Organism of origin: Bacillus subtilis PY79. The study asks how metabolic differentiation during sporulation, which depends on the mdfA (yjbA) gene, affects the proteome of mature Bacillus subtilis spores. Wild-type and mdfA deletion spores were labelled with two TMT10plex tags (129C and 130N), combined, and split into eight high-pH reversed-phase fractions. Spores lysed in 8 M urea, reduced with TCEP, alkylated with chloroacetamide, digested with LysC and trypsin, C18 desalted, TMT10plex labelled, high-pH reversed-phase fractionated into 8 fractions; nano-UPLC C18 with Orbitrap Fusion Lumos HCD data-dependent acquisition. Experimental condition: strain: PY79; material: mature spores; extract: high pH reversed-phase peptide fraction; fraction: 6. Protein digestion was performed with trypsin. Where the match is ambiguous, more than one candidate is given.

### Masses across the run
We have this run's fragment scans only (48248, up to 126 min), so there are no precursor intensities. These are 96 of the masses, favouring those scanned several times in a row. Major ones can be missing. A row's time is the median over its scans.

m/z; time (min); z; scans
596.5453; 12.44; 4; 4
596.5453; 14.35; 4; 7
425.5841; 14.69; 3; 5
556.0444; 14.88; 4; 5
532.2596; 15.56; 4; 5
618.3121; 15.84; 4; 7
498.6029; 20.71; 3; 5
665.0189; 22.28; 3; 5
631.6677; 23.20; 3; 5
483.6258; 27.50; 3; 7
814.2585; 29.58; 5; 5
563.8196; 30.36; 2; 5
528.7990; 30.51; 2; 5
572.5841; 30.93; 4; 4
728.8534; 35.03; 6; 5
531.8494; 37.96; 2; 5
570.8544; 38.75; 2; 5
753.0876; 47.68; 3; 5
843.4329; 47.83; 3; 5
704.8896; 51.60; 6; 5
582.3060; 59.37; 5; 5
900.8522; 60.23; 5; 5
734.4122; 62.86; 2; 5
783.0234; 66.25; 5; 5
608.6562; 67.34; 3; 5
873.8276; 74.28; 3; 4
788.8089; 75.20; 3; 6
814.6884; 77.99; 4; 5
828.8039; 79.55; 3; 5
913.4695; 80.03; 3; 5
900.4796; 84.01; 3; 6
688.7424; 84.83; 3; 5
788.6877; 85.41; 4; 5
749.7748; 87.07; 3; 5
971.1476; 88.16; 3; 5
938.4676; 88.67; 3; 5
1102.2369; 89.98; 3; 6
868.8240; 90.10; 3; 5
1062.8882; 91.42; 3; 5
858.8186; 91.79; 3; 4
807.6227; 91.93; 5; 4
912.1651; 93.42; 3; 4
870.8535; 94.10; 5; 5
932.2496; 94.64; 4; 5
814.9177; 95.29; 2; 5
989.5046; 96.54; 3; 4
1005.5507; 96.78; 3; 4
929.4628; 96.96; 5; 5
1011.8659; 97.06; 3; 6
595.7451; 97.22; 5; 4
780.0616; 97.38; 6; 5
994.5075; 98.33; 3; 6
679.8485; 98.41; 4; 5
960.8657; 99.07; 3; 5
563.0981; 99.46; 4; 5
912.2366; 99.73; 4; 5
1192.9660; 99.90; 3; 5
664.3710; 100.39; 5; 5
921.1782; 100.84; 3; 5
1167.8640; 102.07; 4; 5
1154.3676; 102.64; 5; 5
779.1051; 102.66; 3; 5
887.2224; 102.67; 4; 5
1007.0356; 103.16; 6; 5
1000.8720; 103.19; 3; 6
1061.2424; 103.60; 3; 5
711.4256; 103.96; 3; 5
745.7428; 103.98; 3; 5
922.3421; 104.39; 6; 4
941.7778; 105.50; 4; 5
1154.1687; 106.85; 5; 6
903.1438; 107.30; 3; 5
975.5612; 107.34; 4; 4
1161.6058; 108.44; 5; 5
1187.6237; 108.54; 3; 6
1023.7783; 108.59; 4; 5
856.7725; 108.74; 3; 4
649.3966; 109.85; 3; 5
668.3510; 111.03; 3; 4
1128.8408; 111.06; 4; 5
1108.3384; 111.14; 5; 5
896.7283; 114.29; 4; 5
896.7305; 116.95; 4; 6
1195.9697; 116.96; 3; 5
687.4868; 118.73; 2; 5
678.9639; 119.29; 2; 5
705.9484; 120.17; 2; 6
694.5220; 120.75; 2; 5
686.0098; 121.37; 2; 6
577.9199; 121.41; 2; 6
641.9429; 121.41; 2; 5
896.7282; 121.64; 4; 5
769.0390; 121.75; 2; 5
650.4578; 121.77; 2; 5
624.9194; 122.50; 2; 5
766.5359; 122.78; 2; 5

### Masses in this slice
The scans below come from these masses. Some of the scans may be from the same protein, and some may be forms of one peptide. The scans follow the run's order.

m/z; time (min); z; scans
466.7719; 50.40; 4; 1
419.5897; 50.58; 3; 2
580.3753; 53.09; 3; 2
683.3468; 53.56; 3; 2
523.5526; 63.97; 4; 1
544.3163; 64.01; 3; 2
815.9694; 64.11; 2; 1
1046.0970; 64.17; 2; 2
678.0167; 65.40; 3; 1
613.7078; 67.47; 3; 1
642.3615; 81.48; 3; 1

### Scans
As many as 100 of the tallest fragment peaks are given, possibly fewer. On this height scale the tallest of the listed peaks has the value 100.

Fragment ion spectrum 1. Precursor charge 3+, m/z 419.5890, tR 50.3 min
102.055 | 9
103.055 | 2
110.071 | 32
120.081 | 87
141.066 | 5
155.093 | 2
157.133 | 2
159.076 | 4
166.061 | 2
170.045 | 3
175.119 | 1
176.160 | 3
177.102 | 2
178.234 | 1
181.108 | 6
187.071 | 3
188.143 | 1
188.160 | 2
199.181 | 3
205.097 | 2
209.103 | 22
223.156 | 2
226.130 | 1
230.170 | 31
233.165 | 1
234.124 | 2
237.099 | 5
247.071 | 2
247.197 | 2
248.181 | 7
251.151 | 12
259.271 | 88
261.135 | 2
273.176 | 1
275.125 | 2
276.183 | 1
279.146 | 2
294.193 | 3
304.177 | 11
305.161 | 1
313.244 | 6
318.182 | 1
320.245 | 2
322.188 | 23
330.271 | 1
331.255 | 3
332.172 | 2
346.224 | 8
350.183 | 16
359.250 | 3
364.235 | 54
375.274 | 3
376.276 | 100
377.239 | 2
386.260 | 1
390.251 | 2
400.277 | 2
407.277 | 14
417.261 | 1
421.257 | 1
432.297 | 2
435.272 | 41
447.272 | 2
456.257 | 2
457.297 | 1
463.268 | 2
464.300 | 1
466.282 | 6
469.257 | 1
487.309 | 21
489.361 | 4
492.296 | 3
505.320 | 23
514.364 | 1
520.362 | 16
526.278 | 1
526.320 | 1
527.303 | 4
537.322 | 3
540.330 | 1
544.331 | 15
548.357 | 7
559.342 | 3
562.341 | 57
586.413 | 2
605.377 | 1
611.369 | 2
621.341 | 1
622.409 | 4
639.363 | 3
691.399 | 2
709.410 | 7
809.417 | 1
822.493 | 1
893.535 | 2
What each peak is:
376.276: y1
505.320: y2
562.341: y3
709.410: y4
822.493: y5
893.535: y6
447.272: y6 2+
364.235: b3
435.272: b4
548.357: b5
359.250: y1-NH3
487.309: y2-H2O
544.331: y3-H2O
691.399: y4-H2O
346.224: b3-H2O
417.261: b4-H2O
199.181: a2
407.277: a4
520.362: a5
159.076: int GE-CO
177.102: int FG-CO
181.108: int HA-CO
187.071: int GE
205.097: int FG
209.103: int HA
223.156: int LH-CO
251.151: int LH
318.182: int IFG
322.188: int LHA
469.257: int HAIF
102.055: Imm-E
110.071: Imm-H
120.081: Imm-F
230.170: intact tag
Candidates:
#1 LLHAIFGEK(+229.16) [near certain, 98%]

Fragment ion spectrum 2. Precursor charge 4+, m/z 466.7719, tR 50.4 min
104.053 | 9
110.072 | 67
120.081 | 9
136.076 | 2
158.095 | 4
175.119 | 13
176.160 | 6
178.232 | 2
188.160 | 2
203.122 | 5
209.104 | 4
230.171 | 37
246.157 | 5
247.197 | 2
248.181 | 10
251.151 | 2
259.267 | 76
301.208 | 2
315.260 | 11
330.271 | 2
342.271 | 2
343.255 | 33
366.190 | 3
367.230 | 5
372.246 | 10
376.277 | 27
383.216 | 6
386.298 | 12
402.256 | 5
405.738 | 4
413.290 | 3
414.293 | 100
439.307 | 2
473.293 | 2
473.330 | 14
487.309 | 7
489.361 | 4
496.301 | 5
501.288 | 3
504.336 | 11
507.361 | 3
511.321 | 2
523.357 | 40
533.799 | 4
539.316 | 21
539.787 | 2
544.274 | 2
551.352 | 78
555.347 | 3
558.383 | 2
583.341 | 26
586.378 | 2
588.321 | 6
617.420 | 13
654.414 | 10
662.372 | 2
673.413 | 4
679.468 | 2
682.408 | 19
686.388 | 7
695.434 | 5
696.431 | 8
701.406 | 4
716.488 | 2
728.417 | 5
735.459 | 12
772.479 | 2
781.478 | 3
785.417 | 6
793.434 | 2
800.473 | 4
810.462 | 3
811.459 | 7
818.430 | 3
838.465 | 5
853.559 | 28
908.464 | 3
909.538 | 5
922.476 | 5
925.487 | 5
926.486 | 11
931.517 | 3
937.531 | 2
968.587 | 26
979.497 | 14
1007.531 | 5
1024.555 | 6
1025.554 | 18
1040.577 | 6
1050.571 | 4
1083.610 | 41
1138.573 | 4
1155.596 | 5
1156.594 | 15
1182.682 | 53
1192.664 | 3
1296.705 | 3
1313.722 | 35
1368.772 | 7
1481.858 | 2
What each peak is:
175.119: y1
246.157: y2
383.216: y3
496.301: y4
853.559: y5
968.587: y6
1083.610: y7
1182.682: y8
1313.722: y9
343.255: b1
414.293: b2
551.352: b3
1368.772: b8
1481.858: b9
158.095: y1-NH3
366.190: y3-NH3
533.799: y7-NH3 2+
1296.705: y9-NH3
315.260: a1
386.298: a2
523.357: a3
209.104: int AH
251.151: int LH
473.293: int DK(+229.16)
586.378: int DK(+229.16)L
588.321: int DDK(+229.16)
701.406: int DDK(+229.16)L
104.053: Imm-M
110.072: Imm-H
230.171: intact tag
Candidates:
#1 (+229.16)-LAHMVDDK(+229.16)LHAR [near certain, 99%]

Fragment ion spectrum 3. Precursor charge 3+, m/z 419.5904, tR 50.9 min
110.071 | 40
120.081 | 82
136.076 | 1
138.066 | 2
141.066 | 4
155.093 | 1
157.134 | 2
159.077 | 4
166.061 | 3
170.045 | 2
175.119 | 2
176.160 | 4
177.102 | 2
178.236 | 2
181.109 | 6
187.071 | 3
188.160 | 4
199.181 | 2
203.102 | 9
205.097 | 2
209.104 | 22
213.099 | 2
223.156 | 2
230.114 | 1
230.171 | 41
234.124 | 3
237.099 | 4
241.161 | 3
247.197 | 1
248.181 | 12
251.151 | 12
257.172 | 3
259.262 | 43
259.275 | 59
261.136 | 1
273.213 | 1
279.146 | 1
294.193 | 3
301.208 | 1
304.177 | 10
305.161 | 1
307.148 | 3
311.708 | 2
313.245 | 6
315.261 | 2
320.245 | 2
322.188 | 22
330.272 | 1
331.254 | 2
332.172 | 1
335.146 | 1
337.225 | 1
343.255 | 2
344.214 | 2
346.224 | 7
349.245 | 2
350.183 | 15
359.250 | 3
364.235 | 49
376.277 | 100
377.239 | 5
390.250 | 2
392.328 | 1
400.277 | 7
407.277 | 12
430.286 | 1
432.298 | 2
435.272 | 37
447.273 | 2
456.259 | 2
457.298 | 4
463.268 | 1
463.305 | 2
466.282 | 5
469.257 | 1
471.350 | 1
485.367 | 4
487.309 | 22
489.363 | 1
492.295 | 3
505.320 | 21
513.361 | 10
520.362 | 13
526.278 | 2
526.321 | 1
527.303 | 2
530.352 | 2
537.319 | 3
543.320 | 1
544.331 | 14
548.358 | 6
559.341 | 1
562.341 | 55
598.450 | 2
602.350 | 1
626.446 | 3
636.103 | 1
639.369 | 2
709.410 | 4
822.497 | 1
Same precursor as scan 1. Shared peaks include scan 1's b4, b5, y1, y2, y3, y4, y5 and y6 2+.
What each peak is:
376.277: y1
505.320: y2
562.341: y3
709.410: y4
822.497: y5
447.273: y6 2+
364.235: b3
435.272: b4
548.358: b5
359.250: y1-NH3
487.309: y2-H2O
544.331: y3-H2O
346.224: b3-H2O
199.181: a2
407.277: a4
520.362: a5
159.077: int GE-CO
177.102: int FG-CO
181.109: int HA-CO
187.071: int GE
205.097: int FG
209.104: int HA
223.156: int LH-CO
251.151: int LH
322.188: int LHA
469.257: int HAIF
110.071: Imm-H
120.081: Imm-F
230.171: intact tag
Candidates:
#1 LLHAIFGEK(+229.16) [very likely, 95%]

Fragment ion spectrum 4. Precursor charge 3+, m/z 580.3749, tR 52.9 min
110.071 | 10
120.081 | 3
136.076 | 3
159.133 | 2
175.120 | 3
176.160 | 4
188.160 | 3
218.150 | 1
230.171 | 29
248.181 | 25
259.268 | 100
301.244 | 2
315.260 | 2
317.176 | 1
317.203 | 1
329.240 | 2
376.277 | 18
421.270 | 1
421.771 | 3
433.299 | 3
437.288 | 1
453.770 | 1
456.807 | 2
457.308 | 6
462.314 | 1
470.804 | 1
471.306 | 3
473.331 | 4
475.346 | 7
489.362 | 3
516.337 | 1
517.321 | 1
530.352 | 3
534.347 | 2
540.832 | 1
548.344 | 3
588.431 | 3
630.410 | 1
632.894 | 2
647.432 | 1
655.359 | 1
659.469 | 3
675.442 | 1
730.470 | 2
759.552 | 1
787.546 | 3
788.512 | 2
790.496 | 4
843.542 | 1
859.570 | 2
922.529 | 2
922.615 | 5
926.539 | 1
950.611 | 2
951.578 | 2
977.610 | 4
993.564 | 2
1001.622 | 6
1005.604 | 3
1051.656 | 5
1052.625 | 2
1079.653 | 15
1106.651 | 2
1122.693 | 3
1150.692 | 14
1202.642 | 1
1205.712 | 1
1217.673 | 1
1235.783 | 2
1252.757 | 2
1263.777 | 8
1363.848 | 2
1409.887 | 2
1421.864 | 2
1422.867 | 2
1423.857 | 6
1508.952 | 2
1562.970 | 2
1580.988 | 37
What each peak is:
376.277: y1
475.346: y2
588.431: y3
659.469: y4
788.512: y5
951.578: y6
1052.625: y7
1409.887: y8
329.240: b1
787.546: b3
950.611: b4
1079.653: b5
1150.692: b6
1263.777: b7
301.244: a1
759.552: a3
922.615: a4
1051.656: a5
1122.693: a6
1235.783: a7
136.076: Imm-Y
230.171: intact tag
Candidates:
#1 (+229.16)-VK(+229.16)TYEAIVK(+229.16) via the M+1 peak [near certain, 99%]

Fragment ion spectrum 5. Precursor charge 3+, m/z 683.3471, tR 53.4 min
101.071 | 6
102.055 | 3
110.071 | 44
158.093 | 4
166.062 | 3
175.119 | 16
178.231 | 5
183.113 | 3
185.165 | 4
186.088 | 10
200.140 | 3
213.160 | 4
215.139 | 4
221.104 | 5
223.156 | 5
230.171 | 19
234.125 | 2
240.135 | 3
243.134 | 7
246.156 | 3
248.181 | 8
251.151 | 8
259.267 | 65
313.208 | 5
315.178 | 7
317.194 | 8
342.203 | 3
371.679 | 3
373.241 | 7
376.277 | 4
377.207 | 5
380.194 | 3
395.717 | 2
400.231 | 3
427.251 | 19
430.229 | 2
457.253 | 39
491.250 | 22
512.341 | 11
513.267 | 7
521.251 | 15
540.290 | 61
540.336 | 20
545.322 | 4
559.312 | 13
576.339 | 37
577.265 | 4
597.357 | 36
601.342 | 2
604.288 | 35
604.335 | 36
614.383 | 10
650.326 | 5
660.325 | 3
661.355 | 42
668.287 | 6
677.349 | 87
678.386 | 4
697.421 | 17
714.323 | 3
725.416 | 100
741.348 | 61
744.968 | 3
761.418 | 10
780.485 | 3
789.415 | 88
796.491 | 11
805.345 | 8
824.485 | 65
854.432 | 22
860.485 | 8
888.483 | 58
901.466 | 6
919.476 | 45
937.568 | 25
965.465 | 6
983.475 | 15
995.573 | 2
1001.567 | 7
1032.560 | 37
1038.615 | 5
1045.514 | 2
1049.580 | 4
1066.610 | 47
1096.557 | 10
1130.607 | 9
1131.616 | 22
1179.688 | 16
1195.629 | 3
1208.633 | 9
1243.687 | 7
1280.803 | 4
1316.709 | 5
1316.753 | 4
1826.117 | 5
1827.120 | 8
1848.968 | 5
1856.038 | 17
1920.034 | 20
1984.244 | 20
What each peak is:
175.119: y1
246.156: y2
317.194: y3
668.287: y6
805.345: y7
377.207: b1
491.250: b2
604.335: b3
661.355: b4
789.415: b5
888.483: b6
1001.567: b7
1130.607: b8
1243.687: b9
158.093: y1-NH3
427.251: b2-CH4SO
540.336: b3-CH4SO
597.357: b4-CH4SO
725.416: b5-CH4SO
824.485: b6-CH4SO
937.568: b7-CH4SO
1066.610: b8-CH4SO
1179.688: b9-CH4SO
1316.753: b10-CH4SO
576.339: a3
761.418: a5
860.485: a6
677.349: prec-H2O 3+
342.203: int VLE
380.194: int ELH
101.071: Imm-Q
102.055: Imm-E
110.071: Imm-H
230.171: intact tag
Candidates:
#1 (+229.16)-M(+15.99)NIGQVLELHM(+31.99)GMAAR [toss-up, 50%]
#2 (+229.16)-M(+15.99)NIGQVLELHMGM(+31.99)AAR [toss-up, 40%]
These differ only in where the modification sits.

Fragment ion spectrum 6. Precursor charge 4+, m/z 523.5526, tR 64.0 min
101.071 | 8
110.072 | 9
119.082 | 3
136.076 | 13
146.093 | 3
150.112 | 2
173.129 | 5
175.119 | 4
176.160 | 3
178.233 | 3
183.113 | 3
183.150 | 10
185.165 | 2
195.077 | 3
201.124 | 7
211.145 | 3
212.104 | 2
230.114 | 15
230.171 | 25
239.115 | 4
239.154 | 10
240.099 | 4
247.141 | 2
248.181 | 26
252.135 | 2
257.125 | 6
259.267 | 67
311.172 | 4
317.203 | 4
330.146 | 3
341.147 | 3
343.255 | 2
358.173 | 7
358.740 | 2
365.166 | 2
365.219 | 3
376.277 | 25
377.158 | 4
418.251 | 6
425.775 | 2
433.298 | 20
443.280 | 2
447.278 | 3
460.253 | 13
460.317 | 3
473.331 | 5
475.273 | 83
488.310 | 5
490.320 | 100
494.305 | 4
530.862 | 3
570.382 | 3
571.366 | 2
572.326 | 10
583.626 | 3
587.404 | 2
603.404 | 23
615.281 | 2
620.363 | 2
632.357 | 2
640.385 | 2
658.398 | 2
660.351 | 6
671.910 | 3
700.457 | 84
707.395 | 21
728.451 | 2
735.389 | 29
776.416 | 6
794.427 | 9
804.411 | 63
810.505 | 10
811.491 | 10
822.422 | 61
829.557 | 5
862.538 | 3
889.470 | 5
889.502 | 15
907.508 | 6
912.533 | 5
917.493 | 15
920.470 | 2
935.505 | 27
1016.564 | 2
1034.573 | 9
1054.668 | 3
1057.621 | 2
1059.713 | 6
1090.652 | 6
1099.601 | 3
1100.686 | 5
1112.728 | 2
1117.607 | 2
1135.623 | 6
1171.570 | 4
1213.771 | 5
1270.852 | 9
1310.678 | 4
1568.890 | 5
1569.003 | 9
What each peak is:
376.277: y1
433.298: y2
490.320: y3
603.404: y4
700.457: y5
1057.621: y8
317.203: b1
418.251: b2
475.273: b3
572.326: b4
735.389: b5
822.422: b6
935.505: b7
1034.573: b8
1135.623: b9
811.491: y6-NH3
804.411: b6-H2O
917.493: b7-H2O
1016.564: b8-H2O
1117.607: b9-H2O
447.278: a3
707.395: a5
794.427: a6
907.508: a7
173.129: int SL-CO
183.113: int SL-H2O
183.150: int PL-CO
201.124: int SL
211.145: int PL
212.104: int TQ-H2O
230.114: int TQ
257.125: int QQ
358.173: int TQQ
101.071: Imm-Q
136.076: Imm-Y
230.171: intact tag
Candidates:
#1 (+229.16)-STGPYSLVTQQPLGGK(+229.16) [near certain, 99%]

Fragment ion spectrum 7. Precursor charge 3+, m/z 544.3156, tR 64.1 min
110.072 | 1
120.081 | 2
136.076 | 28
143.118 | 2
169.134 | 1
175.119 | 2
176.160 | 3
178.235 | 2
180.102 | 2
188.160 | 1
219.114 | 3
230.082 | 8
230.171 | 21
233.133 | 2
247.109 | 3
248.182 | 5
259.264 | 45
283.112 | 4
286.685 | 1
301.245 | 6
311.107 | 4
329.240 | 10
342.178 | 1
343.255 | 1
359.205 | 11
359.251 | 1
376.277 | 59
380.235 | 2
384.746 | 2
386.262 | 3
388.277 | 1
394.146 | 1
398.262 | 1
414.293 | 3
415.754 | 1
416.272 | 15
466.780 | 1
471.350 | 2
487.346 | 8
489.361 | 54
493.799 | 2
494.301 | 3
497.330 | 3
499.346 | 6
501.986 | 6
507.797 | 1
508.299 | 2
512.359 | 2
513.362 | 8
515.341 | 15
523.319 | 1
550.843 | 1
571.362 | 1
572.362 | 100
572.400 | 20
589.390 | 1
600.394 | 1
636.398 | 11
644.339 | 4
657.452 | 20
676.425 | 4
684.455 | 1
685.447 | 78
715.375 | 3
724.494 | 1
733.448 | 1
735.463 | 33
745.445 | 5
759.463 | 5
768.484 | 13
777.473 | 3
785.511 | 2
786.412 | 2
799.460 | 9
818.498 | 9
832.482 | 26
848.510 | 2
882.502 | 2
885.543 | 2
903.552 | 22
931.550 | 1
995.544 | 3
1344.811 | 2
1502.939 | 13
What each peak is:
376.277: y1
489.361: y2
636.398: y3
799.460: y4
329.240: b1
416.272: b2
515.341: b3
572.362: b4
685.447: b5
832.482: b6
995.544: b7
359.251: y1-NH3
471.350: y2-H2O
572.400: y3-CH4SO
735.463: y4-CH4SO
882.502: y5-CH4SO
398.262: b2-H2O
497.330: b3-H2O
768.484: b6-CH4SO
931.550: b7-CH4SO
301.245: a1
388.277: a2
487.346: a3
657.452: a5
283.112: int M(+15.99)Y-CO
311.107: int M(+15.99)Y
136.076: Imm-Y
230.171: intact tag
Candidates:
#1 (+229.16)-VSVGIM(+15.99)YM(+15.99)IK(+229.16) [near certain, 99%]

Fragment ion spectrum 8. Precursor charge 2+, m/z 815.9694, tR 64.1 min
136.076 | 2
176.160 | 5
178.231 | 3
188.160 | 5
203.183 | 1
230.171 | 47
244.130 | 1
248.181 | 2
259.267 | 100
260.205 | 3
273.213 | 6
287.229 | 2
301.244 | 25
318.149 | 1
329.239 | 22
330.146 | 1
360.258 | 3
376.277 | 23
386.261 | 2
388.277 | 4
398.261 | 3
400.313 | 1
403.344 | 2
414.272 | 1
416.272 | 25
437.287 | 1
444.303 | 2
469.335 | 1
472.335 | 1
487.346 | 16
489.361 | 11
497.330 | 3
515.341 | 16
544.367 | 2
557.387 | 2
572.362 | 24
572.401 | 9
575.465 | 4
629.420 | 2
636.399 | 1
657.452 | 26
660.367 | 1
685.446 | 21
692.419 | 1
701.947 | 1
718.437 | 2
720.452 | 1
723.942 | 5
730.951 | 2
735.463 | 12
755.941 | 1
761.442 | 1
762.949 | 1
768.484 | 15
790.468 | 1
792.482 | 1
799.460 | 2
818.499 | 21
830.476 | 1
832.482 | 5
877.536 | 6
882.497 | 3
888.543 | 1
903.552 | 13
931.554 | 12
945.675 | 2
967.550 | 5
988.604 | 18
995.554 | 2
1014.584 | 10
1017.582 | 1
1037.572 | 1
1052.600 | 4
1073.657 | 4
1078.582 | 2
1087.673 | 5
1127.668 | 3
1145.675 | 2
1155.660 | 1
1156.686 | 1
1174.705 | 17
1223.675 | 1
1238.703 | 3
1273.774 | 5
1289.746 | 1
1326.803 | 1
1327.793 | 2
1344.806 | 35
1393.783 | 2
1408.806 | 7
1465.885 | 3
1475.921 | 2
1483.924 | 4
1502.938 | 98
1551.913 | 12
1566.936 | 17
The same neutral mass as scan 7, at another charge and at about the same time. Recurring here: that scan's b4, b5, b6, b7, y1, y2, y3 and y4.
What each peak is:
376.277: y1
489.361: y2
636.399: y3
799.460: y4
329.239: b1
416.272: b2
515.341: b3
572.362: b4
685.446: b5
832.482: b6
995.554: b7
472.335: y2-NH3
572.401: y3-CH4SO
735.463: y4-CH4SO
882.497: y5-CH4SO
1052.600: y7-CH4SO
1238.703: y9-CH4SO
398.261: b2-H2O
497.330: b3-H2O
768.484: b6-CH4SO
931.554: b7-CH4SO
1078.582: b8-CH4SO
301.244: a1
388.277: a2
487.346: a3
544.367: a4
657.452: a5
967.550: a7
244.130: int SVG
318.149: int GIM(+15.99)
136.076: Imm-Y
230.171: intact tag
Candidates:
#1 (+229.16)-VSVGIM(+15.99)YM(+15.99)IK(+229.16) [near certain, 99%]

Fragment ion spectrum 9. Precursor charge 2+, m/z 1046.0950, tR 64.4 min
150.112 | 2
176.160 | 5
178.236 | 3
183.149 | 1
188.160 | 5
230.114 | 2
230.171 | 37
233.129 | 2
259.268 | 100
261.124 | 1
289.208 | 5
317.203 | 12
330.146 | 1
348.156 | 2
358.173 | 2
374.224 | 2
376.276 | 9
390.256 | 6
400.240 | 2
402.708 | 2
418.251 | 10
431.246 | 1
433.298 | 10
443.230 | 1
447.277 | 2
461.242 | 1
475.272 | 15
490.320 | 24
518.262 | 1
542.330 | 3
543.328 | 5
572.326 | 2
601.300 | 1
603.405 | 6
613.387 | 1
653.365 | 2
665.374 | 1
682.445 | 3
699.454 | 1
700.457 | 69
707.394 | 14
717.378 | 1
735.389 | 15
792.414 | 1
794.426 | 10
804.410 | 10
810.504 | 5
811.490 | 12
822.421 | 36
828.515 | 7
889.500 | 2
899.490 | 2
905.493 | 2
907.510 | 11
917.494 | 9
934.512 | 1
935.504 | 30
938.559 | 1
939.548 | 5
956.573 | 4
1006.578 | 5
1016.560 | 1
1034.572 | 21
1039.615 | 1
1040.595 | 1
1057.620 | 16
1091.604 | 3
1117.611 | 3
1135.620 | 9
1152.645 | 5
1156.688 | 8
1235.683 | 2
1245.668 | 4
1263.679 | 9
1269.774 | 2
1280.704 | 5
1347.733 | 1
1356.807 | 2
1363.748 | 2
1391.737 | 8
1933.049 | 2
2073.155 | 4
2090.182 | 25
The same neutral mass as scan 6, in a different charge state and at about the same time. Recurring here: scan 6's b8, b9, y1, y2, y3, y4, y5 and y8.
What each peak is:
376.276: y1
433.298: y2
490.320: y3
603.405: y4
700.457: y5
828.515: y6
956.573: y7
1057.620: y8
1156.688: y9
1269.774: y10
1356.807: y11
317.203: b1
418.251: b2
475.272: b3
572.326: b4
735.389: b5
822.421: b6
935.504: b7
1034.572: b8
1135.620: b9
1263.679: b10
1391.737: b11
811.490: y6-NH3
939.548: y7-NH3
1039.615: y8-H2O
1040.595: y8-NH3
400.240: b2-H2O
717.378: b5-H2O
804.410: b6-H2O
917.494: b7-H2O
1016.560: b8-H2O
1117.611: b9-H2O
1245.668: b10-H2O
289.208: a1
390.256: a2
447.277: a3
707.394: a5
794.426: a6
907.510: a7
1006.578: a8
1235.683: a10
1363.748: a11
230.114: int TQ
233.129: int PY-CO
261.124: int PY
330.146: int PYS-H2O
348.156: int PYS
358.173: int TQQ
461.242: int PYSL
230.171: intact tag
Candidates:
#1 (+229.16)-STGPYSLVTQQPLGGK(+229.16) [near certain, 99%]

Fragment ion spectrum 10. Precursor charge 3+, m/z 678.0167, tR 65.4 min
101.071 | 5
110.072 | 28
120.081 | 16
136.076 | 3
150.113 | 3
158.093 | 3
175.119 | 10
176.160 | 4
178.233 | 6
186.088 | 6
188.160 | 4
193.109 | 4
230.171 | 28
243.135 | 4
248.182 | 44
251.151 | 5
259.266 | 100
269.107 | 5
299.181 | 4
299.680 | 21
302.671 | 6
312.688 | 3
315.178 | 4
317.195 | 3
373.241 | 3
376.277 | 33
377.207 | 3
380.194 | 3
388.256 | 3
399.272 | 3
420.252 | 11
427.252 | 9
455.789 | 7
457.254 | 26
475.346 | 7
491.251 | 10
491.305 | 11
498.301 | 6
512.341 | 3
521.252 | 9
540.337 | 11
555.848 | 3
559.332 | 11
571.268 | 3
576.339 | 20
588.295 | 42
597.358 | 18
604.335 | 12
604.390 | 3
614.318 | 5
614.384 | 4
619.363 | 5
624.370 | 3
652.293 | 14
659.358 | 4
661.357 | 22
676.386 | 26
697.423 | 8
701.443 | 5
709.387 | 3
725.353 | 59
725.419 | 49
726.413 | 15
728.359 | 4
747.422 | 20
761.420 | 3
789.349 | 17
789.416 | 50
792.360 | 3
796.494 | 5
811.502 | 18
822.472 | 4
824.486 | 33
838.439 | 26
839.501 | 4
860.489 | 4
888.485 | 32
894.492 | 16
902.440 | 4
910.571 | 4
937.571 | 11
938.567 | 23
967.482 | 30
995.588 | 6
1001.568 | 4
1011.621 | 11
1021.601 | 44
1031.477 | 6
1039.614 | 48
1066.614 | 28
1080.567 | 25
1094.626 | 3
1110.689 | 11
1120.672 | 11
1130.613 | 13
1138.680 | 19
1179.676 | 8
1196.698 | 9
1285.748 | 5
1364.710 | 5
What each peak is:
175.119: y1
317.195: y3
521.252: y5
652.293: y6
789.349: y7
902.440: y8
1031.477: y9
377.207: b1
491.251: b2
604.335: b3
661.357: b4
789.416: b5
888.485: b6
1001.568: b7
1130.613: b8
158.093: y1-NH3
299.181: y3-H2O
457.254: y5-CH4SO
588.295: y6-CH4SO
725.353: y7-CH4SO
838.439: y8-CH4SO
967.482: y9-CH4SO
1080.567: y10-CH4SO
1364.710: y13-CH4SO
427.252: b2-CH4SO
540.337: b3-CH4SO
597.358: b4-CH4SO
725.419: b5-CH4SO
824.486: b6-CH4SO
937.571: b7-CH4SO
1066.614: b8-CH4SO
576.339: a3
761.420: a5
860.489: a6
101.071: Imm-Q
110.072: Imm-H
230.171: intact tag
Candidates:
#1 (+229.16)-M(+15.99)NIGQVLELHMGM(+15.99)AAR [near certain, 98%]
Probable second peptide in the scan: (+229.16)-RPDQLVTVFAGQDK(+229.16) (3+, m/z 678.06): y1 376.277, y2 491.305, y3 619.363, y4 676.386, b4 726.413, y5 747.422, b5 839.501, y6 894.492, b6 938.567, b7 1039.614, b8 1138.680, b9 1285.748

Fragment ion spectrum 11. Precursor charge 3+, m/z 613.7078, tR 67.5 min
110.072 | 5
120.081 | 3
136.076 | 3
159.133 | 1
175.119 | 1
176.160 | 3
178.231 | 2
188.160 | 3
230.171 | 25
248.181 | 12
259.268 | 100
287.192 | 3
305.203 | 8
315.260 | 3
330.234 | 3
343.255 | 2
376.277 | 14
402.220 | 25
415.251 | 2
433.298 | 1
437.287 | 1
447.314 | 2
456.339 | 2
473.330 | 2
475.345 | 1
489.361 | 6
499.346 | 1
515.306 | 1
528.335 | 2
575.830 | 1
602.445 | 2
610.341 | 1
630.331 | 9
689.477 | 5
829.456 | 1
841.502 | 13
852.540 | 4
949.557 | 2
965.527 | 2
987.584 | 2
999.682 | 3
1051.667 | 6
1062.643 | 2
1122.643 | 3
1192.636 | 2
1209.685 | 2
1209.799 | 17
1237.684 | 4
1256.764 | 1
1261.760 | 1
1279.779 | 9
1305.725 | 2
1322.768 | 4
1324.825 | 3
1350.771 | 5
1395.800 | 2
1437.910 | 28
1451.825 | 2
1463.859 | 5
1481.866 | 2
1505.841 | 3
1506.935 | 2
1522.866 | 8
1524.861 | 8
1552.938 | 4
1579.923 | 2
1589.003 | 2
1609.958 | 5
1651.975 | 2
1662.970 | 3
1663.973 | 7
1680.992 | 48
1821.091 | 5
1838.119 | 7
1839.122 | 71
What each peak is:
376.277: y1
489.361: y2
602.445: y3
689.477: y4
852.540: y5
1209.799: y6
1324.825: y7
1437.910: y8
1552.938: y9
287.192: b1
402.220: b2
515.306: b3
630.331: b4
987.584: b5
575.830: b6 2+
1237.684: b7
1350.771: b8
1463.859: b9
610.341: b7-H2O 2+
1209.685: a7
1322.768: a8
1839.122: prec
136.076: Imm-Y
230.171: intact tag
Candidates:
#1 (+229.16)-GN(+0.98)LDK(+229.16)YSLLK(+229.16) [near certain, 99%]

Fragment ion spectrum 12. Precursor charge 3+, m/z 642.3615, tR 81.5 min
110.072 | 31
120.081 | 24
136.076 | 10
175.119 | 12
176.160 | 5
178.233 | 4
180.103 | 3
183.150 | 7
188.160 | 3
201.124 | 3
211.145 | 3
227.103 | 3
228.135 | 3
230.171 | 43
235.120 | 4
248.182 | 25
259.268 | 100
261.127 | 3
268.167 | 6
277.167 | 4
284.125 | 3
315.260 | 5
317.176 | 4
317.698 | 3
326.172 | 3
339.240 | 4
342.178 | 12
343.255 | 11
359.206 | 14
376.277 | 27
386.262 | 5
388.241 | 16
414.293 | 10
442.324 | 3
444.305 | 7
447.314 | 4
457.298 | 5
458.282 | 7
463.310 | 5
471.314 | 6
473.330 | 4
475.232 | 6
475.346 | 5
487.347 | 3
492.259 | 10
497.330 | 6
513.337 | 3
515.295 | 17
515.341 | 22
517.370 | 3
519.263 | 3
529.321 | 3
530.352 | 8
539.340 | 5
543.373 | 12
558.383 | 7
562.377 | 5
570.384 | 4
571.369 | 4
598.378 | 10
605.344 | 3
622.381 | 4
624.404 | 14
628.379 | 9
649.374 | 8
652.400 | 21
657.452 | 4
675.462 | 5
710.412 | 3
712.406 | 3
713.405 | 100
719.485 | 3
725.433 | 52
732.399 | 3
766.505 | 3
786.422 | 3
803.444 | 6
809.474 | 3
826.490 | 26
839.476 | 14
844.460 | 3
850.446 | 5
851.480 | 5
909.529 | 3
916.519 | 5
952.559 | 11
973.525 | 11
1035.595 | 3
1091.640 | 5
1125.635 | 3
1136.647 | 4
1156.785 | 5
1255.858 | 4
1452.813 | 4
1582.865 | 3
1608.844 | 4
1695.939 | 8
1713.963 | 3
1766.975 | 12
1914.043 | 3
What each peak is:
175.119: y1
359.206: y3
515.295: y5
628.379: y6
725.433: y7
839.476: y8
952.559: y9
388.241: b2
598.378: b4
713.405: b5
826.490: b6
973.525: b7
342.178: y3-NH3
1035.595: y10-CH4SO
909.529: b7-CH4SO
1136.647: b9-CH4SO
457.298: a3
570.384: a4
268.167: int PLG
326.172: int PID
230.171: intact tag
Candidates:
#1 (+229.16)-GTPIDIM(+15.99)LNPLGVPSR [near certain, 99%]

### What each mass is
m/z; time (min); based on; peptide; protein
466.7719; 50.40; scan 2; (+229.16)-LAHMVDDK(+229.16)LHAR; rpoB
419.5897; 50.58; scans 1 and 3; LLHAIFGEK(+229.16); rpoB
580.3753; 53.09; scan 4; (+229.16)-VK(+229.16)TYEAIVK(+229.16) via the M+1 peak; rpoB
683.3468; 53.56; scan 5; (+229.16)-M(+15.99)NIGQVLELHM(+31.99)GMAAR (site uncertain); rpoB
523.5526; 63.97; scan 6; (+229.16)-STGPYSLVTQQPLGGK(+229.16); rpoB
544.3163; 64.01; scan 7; (+229.16)-VSVGIM(+15.99)YM(+15.99)IK(+229.16); rpoB
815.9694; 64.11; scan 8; (+229.16)-VSVGIM(+15.99)YM(+15.99)IK(+229.16); rpoB
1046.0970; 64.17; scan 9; (+229.16)-STGPYSLVTQQPLGGK(+229.16); rpoB
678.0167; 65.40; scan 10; (+229.16)-M(+15.99)NIGQVLELHMGM(+15.99)AAR; rpoB
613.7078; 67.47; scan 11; (+229.16)-GN(+0.98)LDK(+229.16)YSLLK(+229.16); rpoB
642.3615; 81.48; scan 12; (+229.16)-GTPIDIM(+15.99)LNPLGVPSR; rpoB

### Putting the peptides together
- Scans 1, 2, 3, 4, 5, 6, 7, 8, 9, 10, 11 and 12: 8 peptides of DNA-directed RNA polymerase subunit beta (rpoB, P37870). These scans cover residues 705-714, 860-868, 950-981, 1030-1067 and 1107-1115 of its 1193 residues.